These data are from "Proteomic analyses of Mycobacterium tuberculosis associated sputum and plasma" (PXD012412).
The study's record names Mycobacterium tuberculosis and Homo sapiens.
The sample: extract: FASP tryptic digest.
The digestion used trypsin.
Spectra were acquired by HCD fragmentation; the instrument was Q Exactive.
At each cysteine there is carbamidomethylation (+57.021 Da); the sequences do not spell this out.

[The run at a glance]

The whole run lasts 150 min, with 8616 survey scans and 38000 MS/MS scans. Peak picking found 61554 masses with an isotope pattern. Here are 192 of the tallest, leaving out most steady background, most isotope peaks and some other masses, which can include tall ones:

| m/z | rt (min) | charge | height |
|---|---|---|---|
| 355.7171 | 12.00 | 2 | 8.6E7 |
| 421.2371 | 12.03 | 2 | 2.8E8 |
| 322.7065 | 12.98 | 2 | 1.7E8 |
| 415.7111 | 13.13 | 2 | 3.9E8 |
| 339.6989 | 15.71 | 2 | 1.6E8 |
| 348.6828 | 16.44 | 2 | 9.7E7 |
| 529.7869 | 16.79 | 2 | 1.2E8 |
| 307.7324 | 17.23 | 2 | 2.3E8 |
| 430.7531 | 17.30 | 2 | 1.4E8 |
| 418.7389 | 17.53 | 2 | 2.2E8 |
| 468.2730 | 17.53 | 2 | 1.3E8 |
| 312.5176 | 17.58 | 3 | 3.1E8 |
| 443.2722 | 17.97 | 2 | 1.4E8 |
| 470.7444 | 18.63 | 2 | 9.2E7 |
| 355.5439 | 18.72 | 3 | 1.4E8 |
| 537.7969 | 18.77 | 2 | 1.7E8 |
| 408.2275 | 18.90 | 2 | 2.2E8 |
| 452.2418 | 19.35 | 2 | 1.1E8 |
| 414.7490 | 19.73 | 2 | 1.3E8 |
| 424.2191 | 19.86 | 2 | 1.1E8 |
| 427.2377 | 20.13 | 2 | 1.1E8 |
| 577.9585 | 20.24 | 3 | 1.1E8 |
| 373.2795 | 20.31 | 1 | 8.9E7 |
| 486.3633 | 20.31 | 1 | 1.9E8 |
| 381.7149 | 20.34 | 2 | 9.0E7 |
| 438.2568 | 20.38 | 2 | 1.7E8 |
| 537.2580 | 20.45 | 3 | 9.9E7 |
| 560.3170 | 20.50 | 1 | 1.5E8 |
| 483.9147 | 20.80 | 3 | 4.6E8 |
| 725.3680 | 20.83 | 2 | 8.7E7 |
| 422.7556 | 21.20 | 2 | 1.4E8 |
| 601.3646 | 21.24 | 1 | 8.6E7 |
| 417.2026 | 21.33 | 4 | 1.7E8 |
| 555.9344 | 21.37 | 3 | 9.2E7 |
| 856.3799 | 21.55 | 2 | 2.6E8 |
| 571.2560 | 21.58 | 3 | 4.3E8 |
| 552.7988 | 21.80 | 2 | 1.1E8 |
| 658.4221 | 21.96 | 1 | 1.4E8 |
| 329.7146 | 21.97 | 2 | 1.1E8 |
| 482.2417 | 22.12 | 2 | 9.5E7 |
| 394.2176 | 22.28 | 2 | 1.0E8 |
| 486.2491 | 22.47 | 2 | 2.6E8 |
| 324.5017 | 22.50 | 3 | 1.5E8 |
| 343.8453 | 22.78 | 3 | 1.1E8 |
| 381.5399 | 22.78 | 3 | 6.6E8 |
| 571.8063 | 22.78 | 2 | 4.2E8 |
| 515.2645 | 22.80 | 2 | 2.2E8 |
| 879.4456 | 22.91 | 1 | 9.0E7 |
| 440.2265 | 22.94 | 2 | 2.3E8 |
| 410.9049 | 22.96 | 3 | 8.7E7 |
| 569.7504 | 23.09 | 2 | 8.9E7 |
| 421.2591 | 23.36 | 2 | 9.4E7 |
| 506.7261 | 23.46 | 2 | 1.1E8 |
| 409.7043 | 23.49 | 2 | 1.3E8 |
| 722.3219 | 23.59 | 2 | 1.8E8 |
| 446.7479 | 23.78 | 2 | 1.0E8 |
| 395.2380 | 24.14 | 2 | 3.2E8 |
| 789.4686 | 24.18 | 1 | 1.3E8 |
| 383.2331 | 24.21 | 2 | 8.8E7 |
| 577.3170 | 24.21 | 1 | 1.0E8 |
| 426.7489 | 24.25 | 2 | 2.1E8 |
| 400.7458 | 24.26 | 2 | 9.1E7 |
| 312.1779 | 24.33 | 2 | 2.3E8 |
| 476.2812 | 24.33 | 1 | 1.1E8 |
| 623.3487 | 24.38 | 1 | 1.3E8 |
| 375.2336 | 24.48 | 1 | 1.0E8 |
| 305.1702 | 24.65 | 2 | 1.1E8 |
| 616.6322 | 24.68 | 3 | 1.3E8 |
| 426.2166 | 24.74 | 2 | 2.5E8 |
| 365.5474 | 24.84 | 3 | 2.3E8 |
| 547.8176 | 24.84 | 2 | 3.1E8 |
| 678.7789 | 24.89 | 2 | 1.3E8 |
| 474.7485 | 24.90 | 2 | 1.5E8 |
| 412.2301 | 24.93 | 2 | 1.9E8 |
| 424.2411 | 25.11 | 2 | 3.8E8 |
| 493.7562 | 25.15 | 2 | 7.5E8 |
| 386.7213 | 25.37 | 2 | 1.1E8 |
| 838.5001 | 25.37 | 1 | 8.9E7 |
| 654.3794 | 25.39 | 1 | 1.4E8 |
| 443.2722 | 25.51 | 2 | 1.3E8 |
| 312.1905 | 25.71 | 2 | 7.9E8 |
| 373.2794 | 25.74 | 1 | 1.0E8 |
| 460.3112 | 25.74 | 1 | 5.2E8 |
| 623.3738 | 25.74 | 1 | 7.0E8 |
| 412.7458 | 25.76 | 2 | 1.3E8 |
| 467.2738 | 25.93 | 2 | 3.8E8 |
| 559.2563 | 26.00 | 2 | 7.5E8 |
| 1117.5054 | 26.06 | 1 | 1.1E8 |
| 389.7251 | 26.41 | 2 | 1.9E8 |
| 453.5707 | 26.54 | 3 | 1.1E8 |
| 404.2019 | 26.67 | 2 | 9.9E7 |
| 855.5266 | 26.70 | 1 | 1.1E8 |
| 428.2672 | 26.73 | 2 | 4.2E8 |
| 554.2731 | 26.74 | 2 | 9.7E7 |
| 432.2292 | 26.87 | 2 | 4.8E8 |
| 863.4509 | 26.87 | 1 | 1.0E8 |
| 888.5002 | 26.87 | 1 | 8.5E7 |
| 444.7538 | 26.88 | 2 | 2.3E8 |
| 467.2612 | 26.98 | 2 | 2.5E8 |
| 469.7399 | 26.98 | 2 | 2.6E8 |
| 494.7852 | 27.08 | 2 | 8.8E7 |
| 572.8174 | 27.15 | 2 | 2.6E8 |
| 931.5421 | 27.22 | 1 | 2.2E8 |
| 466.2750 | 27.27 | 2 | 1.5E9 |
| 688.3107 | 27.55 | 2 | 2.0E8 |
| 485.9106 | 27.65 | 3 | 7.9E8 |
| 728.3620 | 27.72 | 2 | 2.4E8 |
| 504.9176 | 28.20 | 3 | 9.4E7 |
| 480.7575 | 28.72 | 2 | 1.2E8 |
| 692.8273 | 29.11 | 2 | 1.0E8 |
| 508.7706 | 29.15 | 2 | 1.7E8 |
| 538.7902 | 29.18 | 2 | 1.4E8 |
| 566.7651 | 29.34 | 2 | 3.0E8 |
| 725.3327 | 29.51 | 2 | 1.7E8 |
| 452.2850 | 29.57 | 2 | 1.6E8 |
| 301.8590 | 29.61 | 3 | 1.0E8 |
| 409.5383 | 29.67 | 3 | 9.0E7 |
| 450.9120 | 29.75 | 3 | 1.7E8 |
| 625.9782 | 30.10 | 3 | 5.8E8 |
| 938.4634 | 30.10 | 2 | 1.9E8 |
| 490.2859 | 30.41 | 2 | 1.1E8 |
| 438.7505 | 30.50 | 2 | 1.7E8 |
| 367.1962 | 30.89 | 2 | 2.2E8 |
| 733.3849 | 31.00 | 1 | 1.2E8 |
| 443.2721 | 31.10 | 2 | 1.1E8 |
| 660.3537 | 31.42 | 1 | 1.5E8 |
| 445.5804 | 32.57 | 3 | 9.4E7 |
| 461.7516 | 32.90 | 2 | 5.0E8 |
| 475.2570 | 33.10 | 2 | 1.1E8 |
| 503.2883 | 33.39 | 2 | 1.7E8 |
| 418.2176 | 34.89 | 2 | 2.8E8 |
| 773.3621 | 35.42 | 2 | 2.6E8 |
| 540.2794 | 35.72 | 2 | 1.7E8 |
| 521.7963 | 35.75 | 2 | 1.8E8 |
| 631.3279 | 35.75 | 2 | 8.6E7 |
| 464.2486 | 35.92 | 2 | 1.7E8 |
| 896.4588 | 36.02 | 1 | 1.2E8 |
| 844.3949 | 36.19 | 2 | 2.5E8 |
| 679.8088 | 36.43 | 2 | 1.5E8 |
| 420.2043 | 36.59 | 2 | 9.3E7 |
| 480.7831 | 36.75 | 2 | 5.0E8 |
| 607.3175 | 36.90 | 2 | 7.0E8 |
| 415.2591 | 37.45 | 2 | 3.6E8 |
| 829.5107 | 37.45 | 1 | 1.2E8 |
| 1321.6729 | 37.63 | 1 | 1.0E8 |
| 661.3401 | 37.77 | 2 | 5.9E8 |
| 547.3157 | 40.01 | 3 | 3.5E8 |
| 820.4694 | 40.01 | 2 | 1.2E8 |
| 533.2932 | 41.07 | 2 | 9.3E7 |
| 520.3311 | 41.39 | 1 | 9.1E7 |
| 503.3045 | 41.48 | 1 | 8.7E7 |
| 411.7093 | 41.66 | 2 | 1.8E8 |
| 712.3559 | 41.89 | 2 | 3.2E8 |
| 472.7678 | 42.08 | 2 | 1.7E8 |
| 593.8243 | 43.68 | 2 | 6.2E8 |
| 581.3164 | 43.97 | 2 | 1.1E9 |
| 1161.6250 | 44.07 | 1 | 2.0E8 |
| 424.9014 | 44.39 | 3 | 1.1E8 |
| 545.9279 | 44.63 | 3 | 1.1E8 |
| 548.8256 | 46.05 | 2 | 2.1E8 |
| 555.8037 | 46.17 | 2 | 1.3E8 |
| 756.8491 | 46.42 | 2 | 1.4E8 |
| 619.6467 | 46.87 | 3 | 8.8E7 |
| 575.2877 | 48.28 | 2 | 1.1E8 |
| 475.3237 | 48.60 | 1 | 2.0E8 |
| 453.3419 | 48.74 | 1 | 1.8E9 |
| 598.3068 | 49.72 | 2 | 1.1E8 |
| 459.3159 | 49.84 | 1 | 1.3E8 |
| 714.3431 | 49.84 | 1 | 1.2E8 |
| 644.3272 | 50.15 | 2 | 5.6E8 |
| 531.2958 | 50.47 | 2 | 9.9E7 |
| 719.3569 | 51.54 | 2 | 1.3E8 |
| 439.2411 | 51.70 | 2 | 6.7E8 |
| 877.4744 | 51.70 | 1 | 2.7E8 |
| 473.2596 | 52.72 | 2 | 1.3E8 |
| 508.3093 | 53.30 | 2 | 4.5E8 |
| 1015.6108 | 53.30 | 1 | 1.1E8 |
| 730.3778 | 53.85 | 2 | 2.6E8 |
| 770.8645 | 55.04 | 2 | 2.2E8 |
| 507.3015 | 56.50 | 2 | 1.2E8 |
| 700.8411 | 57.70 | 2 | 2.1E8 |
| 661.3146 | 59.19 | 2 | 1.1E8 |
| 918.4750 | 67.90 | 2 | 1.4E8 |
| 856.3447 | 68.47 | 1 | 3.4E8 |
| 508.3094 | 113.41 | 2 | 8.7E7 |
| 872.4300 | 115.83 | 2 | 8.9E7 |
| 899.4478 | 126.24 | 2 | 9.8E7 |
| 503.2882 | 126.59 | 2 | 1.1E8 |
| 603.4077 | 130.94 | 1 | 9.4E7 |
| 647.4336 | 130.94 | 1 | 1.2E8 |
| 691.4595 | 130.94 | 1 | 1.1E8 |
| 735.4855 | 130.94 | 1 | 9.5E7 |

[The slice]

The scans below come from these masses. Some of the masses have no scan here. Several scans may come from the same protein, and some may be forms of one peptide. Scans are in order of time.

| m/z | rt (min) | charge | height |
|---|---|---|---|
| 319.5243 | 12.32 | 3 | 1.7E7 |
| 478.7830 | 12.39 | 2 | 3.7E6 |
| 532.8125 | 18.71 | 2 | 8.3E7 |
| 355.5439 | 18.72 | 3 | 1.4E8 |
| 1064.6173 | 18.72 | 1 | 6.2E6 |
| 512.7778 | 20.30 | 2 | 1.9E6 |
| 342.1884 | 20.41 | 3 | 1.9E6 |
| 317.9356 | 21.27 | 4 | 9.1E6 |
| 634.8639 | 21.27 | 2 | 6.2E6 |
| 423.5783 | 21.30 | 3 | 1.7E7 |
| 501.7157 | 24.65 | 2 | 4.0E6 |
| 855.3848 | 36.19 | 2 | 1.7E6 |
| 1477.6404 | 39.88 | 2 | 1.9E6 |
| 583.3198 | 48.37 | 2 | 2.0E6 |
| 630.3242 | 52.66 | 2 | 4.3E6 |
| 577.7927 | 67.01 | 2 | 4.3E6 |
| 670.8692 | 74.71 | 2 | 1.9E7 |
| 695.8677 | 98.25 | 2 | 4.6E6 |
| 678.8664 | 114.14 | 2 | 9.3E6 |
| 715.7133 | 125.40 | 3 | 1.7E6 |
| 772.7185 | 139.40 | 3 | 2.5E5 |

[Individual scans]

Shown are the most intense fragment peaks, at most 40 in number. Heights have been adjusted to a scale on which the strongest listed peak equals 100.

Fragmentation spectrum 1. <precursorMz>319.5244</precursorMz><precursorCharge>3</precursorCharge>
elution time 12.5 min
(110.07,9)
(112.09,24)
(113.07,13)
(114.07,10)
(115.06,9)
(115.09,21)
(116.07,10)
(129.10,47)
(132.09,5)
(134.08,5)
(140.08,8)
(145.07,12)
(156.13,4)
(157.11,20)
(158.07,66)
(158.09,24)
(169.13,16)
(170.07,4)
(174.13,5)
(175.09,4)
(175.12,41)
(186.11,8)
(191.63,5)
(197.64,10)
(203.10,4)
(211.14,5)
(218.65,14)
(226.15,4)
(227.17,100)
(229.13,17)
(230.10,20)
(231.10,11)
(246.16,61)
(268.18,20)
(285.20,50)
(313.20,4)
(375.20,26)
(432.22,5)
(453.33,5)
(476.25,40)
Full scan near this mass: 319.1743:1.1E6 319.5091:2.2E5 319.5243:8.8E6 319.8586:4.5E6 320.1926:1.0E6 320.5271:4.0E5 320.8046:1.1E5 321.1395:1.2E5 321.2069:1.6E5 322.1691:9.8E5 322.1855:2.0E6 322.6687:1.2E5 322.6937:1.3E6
Labelled peaks:
ion	m/z
y1	175.12
y2	246.16
y3	375.20
y4	476.25
b2	285.20
b3²⁺	191.63
y1-H2O	157.11
y1-NH3	158.09
y2-NH3	229.13
b2-NH3	268.18
immonium R-NH3	112.09
Peptide: RKPVTEAR (confidence 0.99)

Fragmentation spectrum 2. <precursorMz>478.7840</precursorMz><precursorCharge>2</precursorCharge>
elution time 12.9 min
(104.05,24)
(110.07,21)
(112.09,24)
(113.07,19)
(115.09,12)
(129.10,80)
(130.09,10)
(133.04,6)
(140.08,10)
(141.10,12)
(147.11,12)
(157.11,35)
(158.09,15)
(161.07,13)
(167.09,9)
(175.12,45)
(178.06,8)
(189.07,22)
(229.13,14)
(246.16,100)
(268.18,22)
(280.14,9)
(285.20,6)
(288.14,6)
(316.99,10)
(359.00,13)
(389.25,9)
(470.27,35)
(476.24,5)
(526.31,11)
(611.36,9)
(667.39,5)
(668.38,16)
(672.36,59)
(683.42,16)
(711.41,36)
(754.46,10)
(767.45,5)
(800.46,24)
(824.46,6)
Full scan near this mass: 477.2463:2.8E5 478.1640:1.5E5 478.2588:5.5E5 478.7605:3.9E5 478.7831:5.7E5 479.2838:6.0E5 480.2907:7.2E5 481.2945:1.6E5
The same neutral mass as scan 1, in a different charge state and at about the same time. The peaks in common include scan 1's b2, y1, y2 and y4.
Labelled peaks:
ion	m/z
y1	175.12
y2	246.16
y4	476.24
y6	672.36
y7	800.46
b2	285.20
b6	711.41
y1-H2O	157.11
y1-NH3	158.09
y2-NH3	229.13
b2-NH3	268.18
a6	683.42
prec-NH3²⁺	470.27
immonium R-NH3	112.09
Peptide: RKPVTEAR (confidence 0.99)

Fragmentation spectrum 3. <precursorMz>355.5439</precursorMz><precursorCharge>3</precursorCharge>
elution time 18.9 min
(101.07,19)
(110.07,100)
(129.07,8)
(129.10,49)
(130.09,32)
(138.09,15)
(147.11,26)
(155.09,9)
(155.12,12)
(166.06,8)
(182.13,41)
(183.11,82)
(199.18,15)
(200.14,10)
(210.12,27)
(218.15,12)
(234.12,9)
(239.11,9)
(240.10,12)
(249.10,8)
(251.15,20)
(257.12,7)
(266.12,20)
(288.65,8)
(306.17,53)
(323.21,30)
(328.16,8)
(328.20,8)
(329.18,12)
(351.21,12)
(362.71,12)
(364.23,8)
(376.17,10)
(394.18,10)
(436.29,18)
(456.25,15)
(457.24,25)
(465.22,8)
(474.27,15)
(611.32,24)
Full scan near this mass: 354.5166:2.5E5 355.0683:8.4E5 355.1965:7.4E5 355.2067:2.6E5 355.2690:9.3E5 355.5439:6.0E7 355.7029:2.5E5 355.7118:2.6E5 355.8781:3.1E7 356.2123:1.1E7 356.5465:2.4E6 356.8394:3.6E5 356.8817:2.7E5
Labelled peaks:
ion	m/z
y1	147.11
y2	218.15
y4	474.27
y5	611.32
y5²⁺	306.17
y6²⁺	362.71
y1-H2O	129.10
y1-NH3	130.09
y3-H2O	328.20
y3-NH3	329.18
y4-H2O	456.25
y4-NH3	457.24
b2-H2O	210.12
b3-H2O	323.21
b4-H2O	436.29
b6-H2O²⁺	351.21
a1	101.07
a2	200.14
int LH	251.15
int QQ	257.12
int HQ	266.12
int QQA	328.16
int LLH	364.23
int HQQ	394.18
int HQQA	465.22
immonium H	110.07
Peptide: QVLLHQQAK (confidence 0.99)

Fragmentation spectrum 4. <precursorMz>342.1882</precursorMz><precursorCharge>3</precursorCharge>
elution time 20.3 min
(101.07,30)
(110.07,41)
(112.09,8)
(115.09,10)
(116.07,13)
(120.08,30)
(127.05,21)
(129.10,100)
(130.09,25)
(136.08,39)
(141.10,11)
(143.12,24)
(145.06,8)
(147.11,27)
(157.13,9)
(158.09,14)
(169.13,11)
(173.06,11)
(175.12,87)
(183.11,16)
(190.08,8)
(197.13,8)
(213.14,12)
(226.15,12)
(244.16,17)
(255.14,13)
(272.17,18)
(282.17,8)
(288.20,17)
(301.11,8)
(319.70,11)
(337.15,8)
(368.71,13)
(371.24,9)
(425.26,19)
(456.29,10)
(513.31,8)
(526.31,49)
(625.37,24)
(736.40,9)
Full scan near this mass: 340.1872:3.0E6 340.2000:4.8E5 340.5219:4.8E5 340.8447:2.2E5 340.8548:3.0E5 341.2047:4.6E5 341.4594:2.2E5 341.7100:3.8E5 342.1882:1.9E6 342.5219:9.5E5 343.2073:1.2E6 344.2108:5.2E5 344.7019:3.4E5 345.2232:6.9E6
Labelled peaks:
ion	m/z
y1	175.12
y2	288.20
y3	425.26
y3²⁺	213.14
y4	526.31
y5	625.37
y1-NH3	158.09
y4-NH3²⁺	255.14
y6-NH3	736.40
y6-NH3²⁺	368.71
a2	129.10
int GD-CO	145.06
int GD	173.06
int GDQ	301.11
immonium Q	101.07
immonium H	110.07
immonium R-NH3	112.09
Peptide: VGDQVTHIR (confidence 0.99)

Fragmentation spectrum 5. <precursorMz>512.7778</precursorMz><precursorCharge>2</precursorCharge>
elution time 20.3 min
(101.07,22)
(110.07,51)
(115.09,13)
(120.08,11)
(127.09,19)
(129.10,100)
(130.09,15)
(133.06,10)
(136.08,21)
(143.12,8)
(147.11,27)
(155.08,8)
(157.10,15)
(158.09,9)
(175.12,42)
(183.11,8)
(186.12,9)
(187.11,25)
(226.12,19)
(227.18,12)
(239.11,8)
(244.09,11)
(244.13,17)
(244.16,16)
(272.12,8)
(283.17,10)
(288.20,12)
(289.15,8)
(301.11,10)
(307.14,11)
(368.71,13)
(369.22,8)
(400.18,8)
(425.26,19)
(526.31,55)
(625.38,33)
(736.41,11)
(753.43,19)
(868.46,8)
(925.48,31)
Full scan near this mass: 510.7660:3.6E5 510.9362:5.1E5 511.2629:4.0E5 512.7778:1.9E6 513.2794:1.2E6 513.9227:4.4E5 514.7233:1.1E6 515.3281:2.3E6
The same neutral mass as scan 4, at another charge and at about the same time. Recurring here: that scan's y1, y2, y3, y4 and y5.
Labelled peaks:
ion	m/z
y1	175.12
y2	288.20
y3	425.26
y4	526.31
y5	625.38
y6	753.43
y7	868.46
y8	925.48
b2	157.10
b3	272.12
b4	400.18
y1-NH3	158.09
y6-NH3	736.41
y6-NH3²⁺	368.71
a2	129.10
a3	244.13
int TH	239.11
int DQ	244.09
int GDQ	301.11
immonium Q	101.07
immonium H	110.07
Peptide: VGDQVTHIR (confidence 0.99)

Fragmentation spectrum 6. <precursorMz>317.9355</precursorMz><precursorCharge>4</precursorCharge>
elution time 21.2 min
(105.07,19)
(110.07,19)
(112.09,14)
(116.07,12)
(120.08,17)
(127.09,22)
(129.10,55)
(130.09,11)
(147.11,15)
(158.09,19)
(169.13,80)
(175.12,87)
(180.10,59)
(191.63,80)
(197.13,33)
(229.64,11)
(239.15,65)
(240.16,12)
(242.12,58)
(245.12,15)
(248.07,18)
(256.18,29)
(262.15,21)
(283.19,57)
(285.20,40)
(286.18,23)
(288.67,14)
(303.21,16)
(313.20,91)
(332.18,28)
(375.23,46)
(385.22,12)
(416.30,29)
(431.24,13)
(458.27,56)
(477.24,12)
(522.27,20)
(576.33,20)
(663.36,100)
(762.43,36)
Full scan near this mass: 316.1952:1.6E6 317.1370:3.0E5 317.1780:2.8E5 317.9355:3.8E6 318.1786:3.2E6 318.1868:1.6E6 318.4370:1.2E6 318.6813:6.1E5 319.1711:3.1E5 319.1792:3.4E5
Labelled peaks:
ion	m/z
y1	175.12
y2	303.21
y3	416.30
y4	576.33
y4²⁺	288.67
y5	663.36
y5²⁺	332.18
y6	762.43
b2	256.18
b3	313.20
y1-NH3	158.09
b2-NH3	239.15
b2-NH3²⁺	120.08
a3	285.20
int PV-CO	169.13
int PV	197.13
int SC	248.07
immonium R-NH3	112.09
Peptide: VRGPPVSCIKR (confidence 0.99)

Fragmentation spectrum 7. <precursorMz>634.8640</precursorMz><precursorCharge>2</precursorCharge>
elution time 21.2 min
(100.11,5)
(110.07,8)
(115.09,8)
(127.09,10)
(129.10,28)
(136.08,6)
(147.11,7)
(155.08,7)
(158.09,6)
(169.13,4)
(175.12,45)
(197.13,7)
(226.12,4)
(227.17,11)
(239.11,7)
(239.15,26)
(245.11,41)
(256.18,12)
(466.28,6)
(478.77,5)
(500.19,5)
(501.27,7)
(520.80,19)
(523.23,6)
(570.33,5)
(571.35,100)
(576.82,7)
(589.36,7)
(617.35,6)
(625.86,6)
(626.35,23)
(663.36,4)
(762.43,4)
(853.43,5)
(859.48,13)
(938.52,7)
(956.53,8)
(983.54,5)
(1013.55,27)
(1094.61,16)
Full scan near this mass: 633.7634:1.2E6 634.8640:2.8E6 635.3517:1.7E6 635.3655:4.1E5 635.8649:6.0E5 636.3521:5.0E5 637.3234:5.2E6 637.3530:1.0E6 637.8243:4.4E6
The same neutral mass as scan 6, in a different charge state and at about the same time. Recurring here: scan 6's b2, y1, y5 and y6.
Labelled peaks:
ion	m/z
y1	175.12
y5	663.36
y6	762.43
y7	859.48
y8	956.53
y8²⁺	478.77
y9	1013.55
b2	256.18
b8	853.43
b10	1094.61
y1-NH3	158.09
y8-H2O	938.52
y10-NH3²⁺	576.82
b2-NH3	239.15
prec-H2O²⁺	625.86
prec-NH3²⁺	626.35
int GP-CO	127.09
int GP	155.08
int PV-CO	169.13
int PV	197.13
Peptide: VRGPPVSCIKR (confidence 0.99)

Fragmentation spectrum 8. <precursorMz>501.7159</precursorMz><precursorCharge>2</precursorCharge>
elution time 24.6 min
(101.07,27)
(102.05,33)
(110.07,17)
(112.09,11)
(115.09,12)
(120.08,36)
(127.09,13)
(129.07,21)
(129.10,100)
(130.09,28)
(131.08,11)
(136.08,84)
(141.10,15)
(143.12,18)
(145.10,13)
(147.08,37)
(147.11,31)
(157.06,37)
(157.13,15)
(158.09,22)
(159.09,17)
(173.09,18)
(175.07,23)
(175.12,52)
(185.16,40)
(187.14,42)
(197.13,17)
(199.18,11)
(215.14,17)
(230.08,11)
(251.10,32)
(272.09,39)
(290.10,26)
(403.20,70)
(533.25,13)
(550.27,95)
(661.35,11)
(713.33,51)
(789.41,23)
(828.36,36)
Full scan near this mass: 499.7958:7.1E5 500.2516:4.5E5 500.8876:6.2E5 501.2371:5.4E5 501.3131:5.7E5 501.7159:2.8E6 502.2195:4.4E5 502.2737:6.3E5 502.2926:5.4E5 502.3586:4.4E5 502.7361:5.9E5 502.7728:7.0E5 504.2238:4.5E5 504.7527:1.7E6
Labelled peaks:
ion	m/z
y1	175.12
y4	403.20
y5	550.27
y6	713.33
y7	828.36
b2	175.07
b3	290.10
y1-NH3	158.09
y5-NH3	533.25
b2-H2O	157.06
b3-H2O	272.09
a2	147.08
immonium R-NH3	112.09
immonium F	120.08
immonium Y	136.08
Peptide: SSDYFGNGR (confidence 0.99)

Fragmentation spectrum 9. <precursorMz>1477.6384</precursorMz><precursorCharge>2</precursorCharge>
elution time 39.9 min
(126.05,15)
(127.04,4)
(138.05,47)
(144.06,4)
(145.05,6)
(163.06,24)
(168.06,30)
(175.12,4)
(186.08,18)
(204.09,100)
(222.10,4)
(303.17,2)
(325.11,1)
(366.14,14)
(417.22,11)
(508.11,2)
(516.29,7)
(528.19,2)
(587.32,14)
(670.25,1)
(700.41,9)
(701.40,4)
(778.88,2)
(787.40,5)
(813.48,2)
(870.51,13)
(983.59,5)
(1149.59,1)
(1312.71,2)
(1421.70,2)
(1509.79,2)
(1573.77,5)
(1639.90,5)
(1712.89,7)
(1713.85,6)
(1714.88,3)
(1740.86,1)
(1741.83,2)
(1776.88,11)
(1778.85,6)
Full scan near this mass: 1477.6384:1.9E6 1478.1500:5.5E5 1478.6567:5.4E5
Labelled peaks:
ion	m/z
y1	175.12
y2	303.17
y3	417.22
y4	516.29
y5	587.32
y6	700.41
y7	813.48
y8	870.51
y9	983.59
HexNAc fragment	138.05
HexNAc fragment	144.06
HexNAc-2H2O	168.06
HexNAc-H2O	186.08
HexNAc	204.09
HexHexNAc	366.14
Hex2HexNAc	528.19
Y0²⁺	787.40
Y1	1776.88
Peptide: NM(ox)SNQLGLLAVNQR with an N-glycan of about 1378 Da, composition not settled, taking the precursor as the M+2 isotope peak (confidence 0.90)

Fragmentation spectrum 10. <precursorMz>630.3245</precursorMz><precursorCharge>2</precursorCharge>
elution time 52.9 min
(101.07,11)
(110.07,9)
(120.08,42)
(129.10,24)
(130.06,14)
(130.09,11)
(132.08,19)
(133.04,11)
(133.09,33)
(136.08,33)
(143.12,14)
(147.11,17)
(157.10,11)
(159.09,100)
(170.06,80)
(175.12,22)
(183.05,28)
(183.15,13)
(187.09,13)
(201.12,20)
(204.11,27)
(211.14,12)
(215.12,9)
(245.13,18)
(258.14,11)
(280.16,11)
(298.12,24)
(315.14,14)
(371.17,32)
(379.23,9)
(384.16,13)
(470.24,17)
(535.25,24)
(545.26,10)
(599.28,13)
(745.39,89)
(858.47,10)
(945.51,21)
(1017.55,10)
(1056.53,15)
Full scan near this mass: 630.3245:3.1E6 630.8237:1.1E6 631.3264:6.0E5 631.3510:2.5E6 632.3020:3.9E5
Labelled peaks:
ion	m/z
y1	147.11
y4	535.25
y6	745.39
y7	858.47
y8	945.51
b2	315.14
y1-H2O	129.10
y1-NH3	130.09
y2-H2O	258.14
y9-NH3	1056.53
b2-NH3	298.12
b3-H2O	384.16
int PLC	371.17
int PLCV	470.24
int PLCVE	599.28
immonium Q	101.07
immonium C(cam)	133.04
immonium W	159.09
Peptide: WQSIPLCVEK (confidence 0.99)

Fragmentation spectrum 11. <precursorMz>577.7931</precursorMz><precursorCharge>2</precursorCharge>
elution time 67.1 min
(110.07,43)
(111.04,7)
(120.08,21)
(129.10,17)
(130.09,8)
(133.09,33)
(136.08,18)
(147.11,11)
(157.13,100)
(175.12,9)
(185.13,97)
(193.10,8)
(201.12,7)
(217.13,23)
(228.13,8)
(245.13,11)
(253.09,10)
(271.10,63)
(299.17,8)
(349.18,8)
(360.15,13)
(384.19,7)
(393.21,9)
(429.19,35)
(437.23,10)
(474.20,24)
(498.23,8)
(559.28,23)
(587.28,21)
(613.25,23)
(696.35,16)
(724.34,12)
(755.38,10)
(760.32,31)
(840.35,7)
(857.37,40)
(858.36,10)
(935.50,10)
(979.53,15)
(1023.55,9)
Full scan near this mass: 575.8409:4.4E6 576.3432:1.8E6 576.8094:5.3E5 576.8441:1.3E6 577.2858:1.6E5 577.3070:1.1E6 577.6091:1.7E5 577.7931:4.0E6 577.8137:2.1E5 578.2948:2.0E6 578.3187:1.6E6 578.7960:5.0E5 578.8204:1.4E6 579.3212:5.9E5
Labelled peaks:
ion	m/z
y2	271.10
y3	384.19
y4	498.23
y5	613.25
y6	760.32
y7	857.37
y7²⁺	429.19
b2	185.13
y2-H2O	253.09
y7-NH3	840.35
a2	157.13
int PF-CO	217.13
int NL	228.13
int PF	245.13
int PFD	360.15
int PFDN	474.20
int PFDNL	587.28
int PFDNLH	724.34
immonium H	110.07
immonium F	120.08
Peptide: ALLPFDNLHD (confidence 0.99)

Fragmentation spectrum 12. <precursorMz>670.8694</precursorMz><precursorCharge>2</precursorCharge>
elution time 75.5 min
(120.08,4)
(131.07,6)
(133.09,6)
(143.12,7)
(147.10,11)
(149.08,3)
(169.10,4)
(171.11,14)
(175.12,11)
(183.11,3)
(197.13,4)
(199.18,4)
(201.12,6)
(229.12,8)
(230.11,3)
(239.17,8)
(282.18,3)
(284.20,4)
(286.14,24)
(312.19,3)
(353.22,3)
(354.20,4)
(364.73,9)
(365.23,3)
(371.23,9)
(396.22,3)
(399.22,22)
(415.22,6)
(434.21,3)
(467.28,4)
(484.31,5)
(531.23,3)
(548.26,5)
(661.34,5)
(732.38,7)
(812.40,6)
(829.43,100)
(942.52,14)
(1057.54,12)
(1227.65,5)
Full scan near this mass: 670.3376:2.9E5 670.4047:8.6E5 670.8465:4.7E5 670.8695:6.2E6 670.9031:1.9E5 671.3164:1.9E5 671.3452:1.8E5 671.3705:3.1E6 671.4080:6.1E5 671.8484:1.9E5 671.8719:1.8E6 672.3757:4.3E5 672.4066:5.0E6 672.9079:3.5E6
Labelled peaks:
ion	m/z
y1	175.12
y3	434.21
y4	548.26
y5	661.34
y6	732.38
y7	829.43
y7²⁺	415.22
y8	942.52
y9	1057.54
y11	1227.65
b2	171.11
b3	284.20
b4	399.22
y4-NH3	531.23
y7-NH3	812.40
a2	143.12
a4	371.23
int PA	169.10
int LD-CO	201.12
int LD	229.12
int LPA	282.18
int GLD	286.14
int PALN	396.22
Peptide: IGLDLPALNMQR (confidence 0.99)

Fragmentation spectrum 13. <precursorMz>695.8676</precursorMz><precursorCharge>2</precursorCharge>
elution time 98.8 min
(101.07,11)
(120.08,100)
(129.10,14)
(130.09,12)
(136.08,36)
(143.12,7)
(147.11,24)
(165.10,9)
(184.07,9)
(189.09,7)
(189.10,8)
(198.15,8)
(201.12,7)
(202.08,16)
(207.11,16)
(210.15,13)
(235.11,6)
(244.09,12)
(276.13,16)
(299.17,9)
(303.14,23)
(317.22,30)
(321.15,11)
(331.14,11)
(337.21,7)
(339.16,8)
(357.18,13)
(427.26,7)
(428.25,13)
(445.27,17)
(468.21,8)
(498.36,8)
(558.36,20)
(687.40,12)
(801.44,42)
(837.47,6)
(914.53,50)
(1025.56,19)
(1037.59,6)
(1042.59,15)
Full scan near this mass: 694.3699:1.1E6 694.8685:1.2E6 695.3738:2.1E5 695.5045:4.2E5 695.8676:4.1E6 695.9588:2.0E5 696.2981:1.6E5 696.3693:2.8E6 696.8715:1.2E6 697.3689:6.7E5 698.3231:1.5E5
Labelled peaks:
ion	m/z
y1	147.11
y3	317.22
y4	445.27
y5	558.36
y6	687.40
y7	801.44
y8	914.53
y9	1042.59
b3	202.08
y1-H2O	129.10
y1-NH3	130.09
y4-H2O	427.26
y4-NH3	428.25
y9-NH3	1025.56
b3-H2O	184.07
b4-H2O	331.14
int SF-CO	207.11
int SF	235.11
int NE	244.09
int FQ	276.13
int LQG	299.17
int LNE-H2O	339.16
int LNE	357.18
immonium Q	101.07
immonium F	120.08
Peptide: GGSFQLNELQGLK (confidence 0.99)

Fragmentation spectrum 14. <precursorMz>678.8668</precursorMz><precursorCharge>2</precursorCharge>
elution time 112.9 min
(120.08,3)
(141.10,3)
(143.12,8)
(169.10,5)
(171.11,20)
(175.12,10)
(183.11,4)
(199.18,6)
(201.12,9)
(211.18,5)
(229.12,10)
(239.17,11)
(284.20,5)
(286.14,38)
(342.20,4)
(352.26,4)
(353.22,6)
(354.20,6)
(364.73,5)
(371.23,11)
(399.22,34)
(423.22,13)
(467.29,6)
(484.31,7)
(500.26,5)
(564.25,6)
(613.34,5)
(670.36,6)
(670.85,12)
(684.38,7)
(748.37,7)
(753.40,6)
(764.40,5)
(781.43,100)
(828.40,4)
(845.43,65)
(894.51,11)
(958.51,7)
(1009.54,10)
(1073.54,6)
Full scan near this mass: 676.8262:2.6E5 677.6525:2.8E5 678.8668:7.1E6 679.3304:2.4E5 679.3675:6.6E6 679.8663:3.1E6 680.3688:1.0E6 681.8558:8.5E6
Against scan 12, the neutral mass is about 15.99 Da heavier. Shared peaks include that scan's b2, b3, b4 and y1. Shifted by that mass, divided by the ion's charge: scan 12's y4 to 564.25, y6 to 748.37, y7 to 845.43, y7²⁺ to 423.22, y8 to 958.51.
Labelled peaks:
ion	m/z
y1	175.12
y4	564.25
y6	748.37
y7	845.43
y7²⁺	423.22
y8	958.51
y9	1073.54
b2	171.11
b3	284.20
b4	399.22
y4-CH4SO	500.26
y5-CH4SO	613.34
y6-CH4SO	684.38
y7-CH4SO	781.43
y7-NH3	828.40
y8-CH4SO	894.51
y9-CH4SO	1009.54
a2	143.12
a4	371.23
prec-NH3²⁺	670.36
int GLD	286.14
int LDL	342.20
Peptide: IGLDLPALNM(ox)QR (confidence 0.99)

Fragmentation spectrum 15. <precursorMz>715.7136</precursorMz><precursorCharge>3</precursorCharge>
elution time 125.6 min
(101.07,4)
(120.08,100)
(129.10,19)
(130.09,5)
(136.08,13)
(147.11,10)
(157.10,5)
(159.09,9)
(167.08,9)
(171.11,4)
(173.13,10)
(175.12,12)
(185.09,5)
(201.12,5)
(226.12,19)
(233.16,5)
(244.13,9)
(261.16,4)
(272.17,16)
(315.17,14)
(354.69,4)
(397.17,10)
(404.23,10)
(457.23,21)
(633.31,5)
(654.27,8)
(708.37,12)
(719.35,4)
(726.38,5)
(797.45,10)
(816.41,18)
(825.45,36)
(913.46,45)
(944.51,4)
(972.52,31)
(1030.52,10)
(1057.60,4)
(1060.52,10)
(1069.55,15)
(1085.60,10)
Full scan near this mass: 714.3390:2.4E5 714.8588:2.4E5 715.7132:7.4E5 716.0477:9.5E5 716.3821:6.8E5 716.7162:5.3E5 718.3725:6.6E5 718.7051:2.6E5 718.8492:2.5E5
Labelled peaks: no assignments
Peptide: unknown

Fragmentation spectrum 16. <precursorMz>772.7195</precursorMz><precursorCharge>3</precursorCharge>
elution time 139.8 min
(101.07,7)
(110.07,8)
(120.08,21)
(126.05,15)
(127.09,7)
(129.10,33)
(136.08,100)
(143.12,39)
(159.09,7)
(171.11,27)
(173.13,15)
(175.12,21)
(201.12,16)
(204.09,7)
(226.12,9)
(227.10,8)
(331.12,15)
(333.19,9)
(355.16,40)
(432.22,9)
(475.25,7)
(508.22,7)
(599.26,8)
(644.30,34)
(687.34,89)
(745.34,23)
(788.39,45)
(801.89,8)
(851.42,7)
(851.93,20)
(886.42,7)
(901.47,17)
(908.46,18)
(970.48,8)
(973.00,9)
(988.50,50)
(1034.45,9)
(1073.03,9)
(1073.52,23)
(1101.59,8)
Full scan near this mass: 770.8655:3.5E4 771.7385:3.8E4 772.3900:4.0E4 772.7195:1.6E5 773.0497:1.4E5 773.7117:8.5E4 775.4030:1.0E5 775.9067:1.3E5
Labelled peaks:
ion	m/z
y1	175.12
y3	432.22
y5	644.30
y6	745.34
y14²⁺	851.93
y15²⁺	908.46
y16²⁺	973.00
y18²⁺	1073.52
b2	171.11
b4-NH3	355.16
a2	143.12
int SNE	331.12
immonium Q	101.07
immonium F	120.08
Peptide: AVSNEIVRFPTDQ(deam)LTPDQER (confidence 0.40); or AVSN(deam)EIVRFPTDQLTPDQER (confidence 0.30)

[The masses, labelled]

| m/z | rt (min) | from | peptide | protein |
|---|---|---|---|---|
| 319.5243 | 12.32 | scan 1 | RKPVTEAR | LTF |
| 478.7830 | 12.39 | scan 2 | RKPVTEAR | LTF |
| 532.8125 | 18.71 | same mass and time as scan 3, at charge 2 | QVLLHQQAK | LTF |
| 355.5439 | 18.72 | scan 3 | QVLLHQQAK | LTF |
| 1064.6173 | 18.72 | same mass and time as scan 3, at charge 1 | QVLLHQQAK | LTF |
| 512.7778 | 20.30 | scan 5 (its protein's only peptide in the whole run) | VGDQVTHIR | PTPN6 (rests on one peptide) |
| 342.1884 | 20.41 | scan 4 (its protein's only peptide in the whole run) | VGDQVTHIR | PTPN6 (rests on one peptide) |
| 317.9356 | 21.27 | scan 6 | VRGPPVSCIKR | LTF |
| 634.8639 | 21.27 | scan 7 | VRGPPVSCIKR | LTF |
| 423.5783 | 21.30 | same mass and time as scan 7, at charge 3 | VRGPPVSCIKR | LTF |
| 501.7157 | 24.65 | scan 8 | SSDYFGNGR | AMY1A (or a close relative) |
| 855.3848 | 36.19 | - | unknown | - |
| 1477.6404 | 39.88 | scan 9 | NM(ox)SNQLGLLAVNQR, glycosylated (about 1378 Da of glycan, composition uncertain), taking the precursor as the M+2 isotope peak | MPO |
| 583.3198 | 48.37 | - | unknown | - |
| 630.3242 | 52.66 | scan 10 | WQSIPLCVEK | CFH |
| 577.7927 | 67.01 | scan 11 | ALLPFDNLHD | MPO (or a close relative) |
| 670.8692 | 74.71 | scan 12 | IGLDLPALNMQR | MPO |
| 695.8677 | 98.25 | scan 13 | GGSFQLNELQGLK | LTF |
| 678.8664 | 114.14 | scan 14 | IGLDLPALNM(ox)QR | MPO |
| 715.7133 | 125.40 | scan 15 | unknown | - |
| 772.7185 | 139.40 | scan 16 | AVSNEIVRFPTDQ(deam)LTPDQER (only a guess) | MPO, if the peptide is right |

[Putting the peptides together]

- Scans 1, 2, 3, 6, 7 and 13: 4 peptides of Lactotransferrin (LTF, P02788). These scans cover residues 48-58, 120-132, 599-606 and 630-638 of its 710 residues.
- Scans 9, 11, 12 and 14: 3 peptides of Myeloperoxidase (MPO, P05164). These scans cover residues 355-368, 375-384 and 579-590 of its 745 residues. 1 of the peptides could also come from a close relative. Scan 16 may belong here too.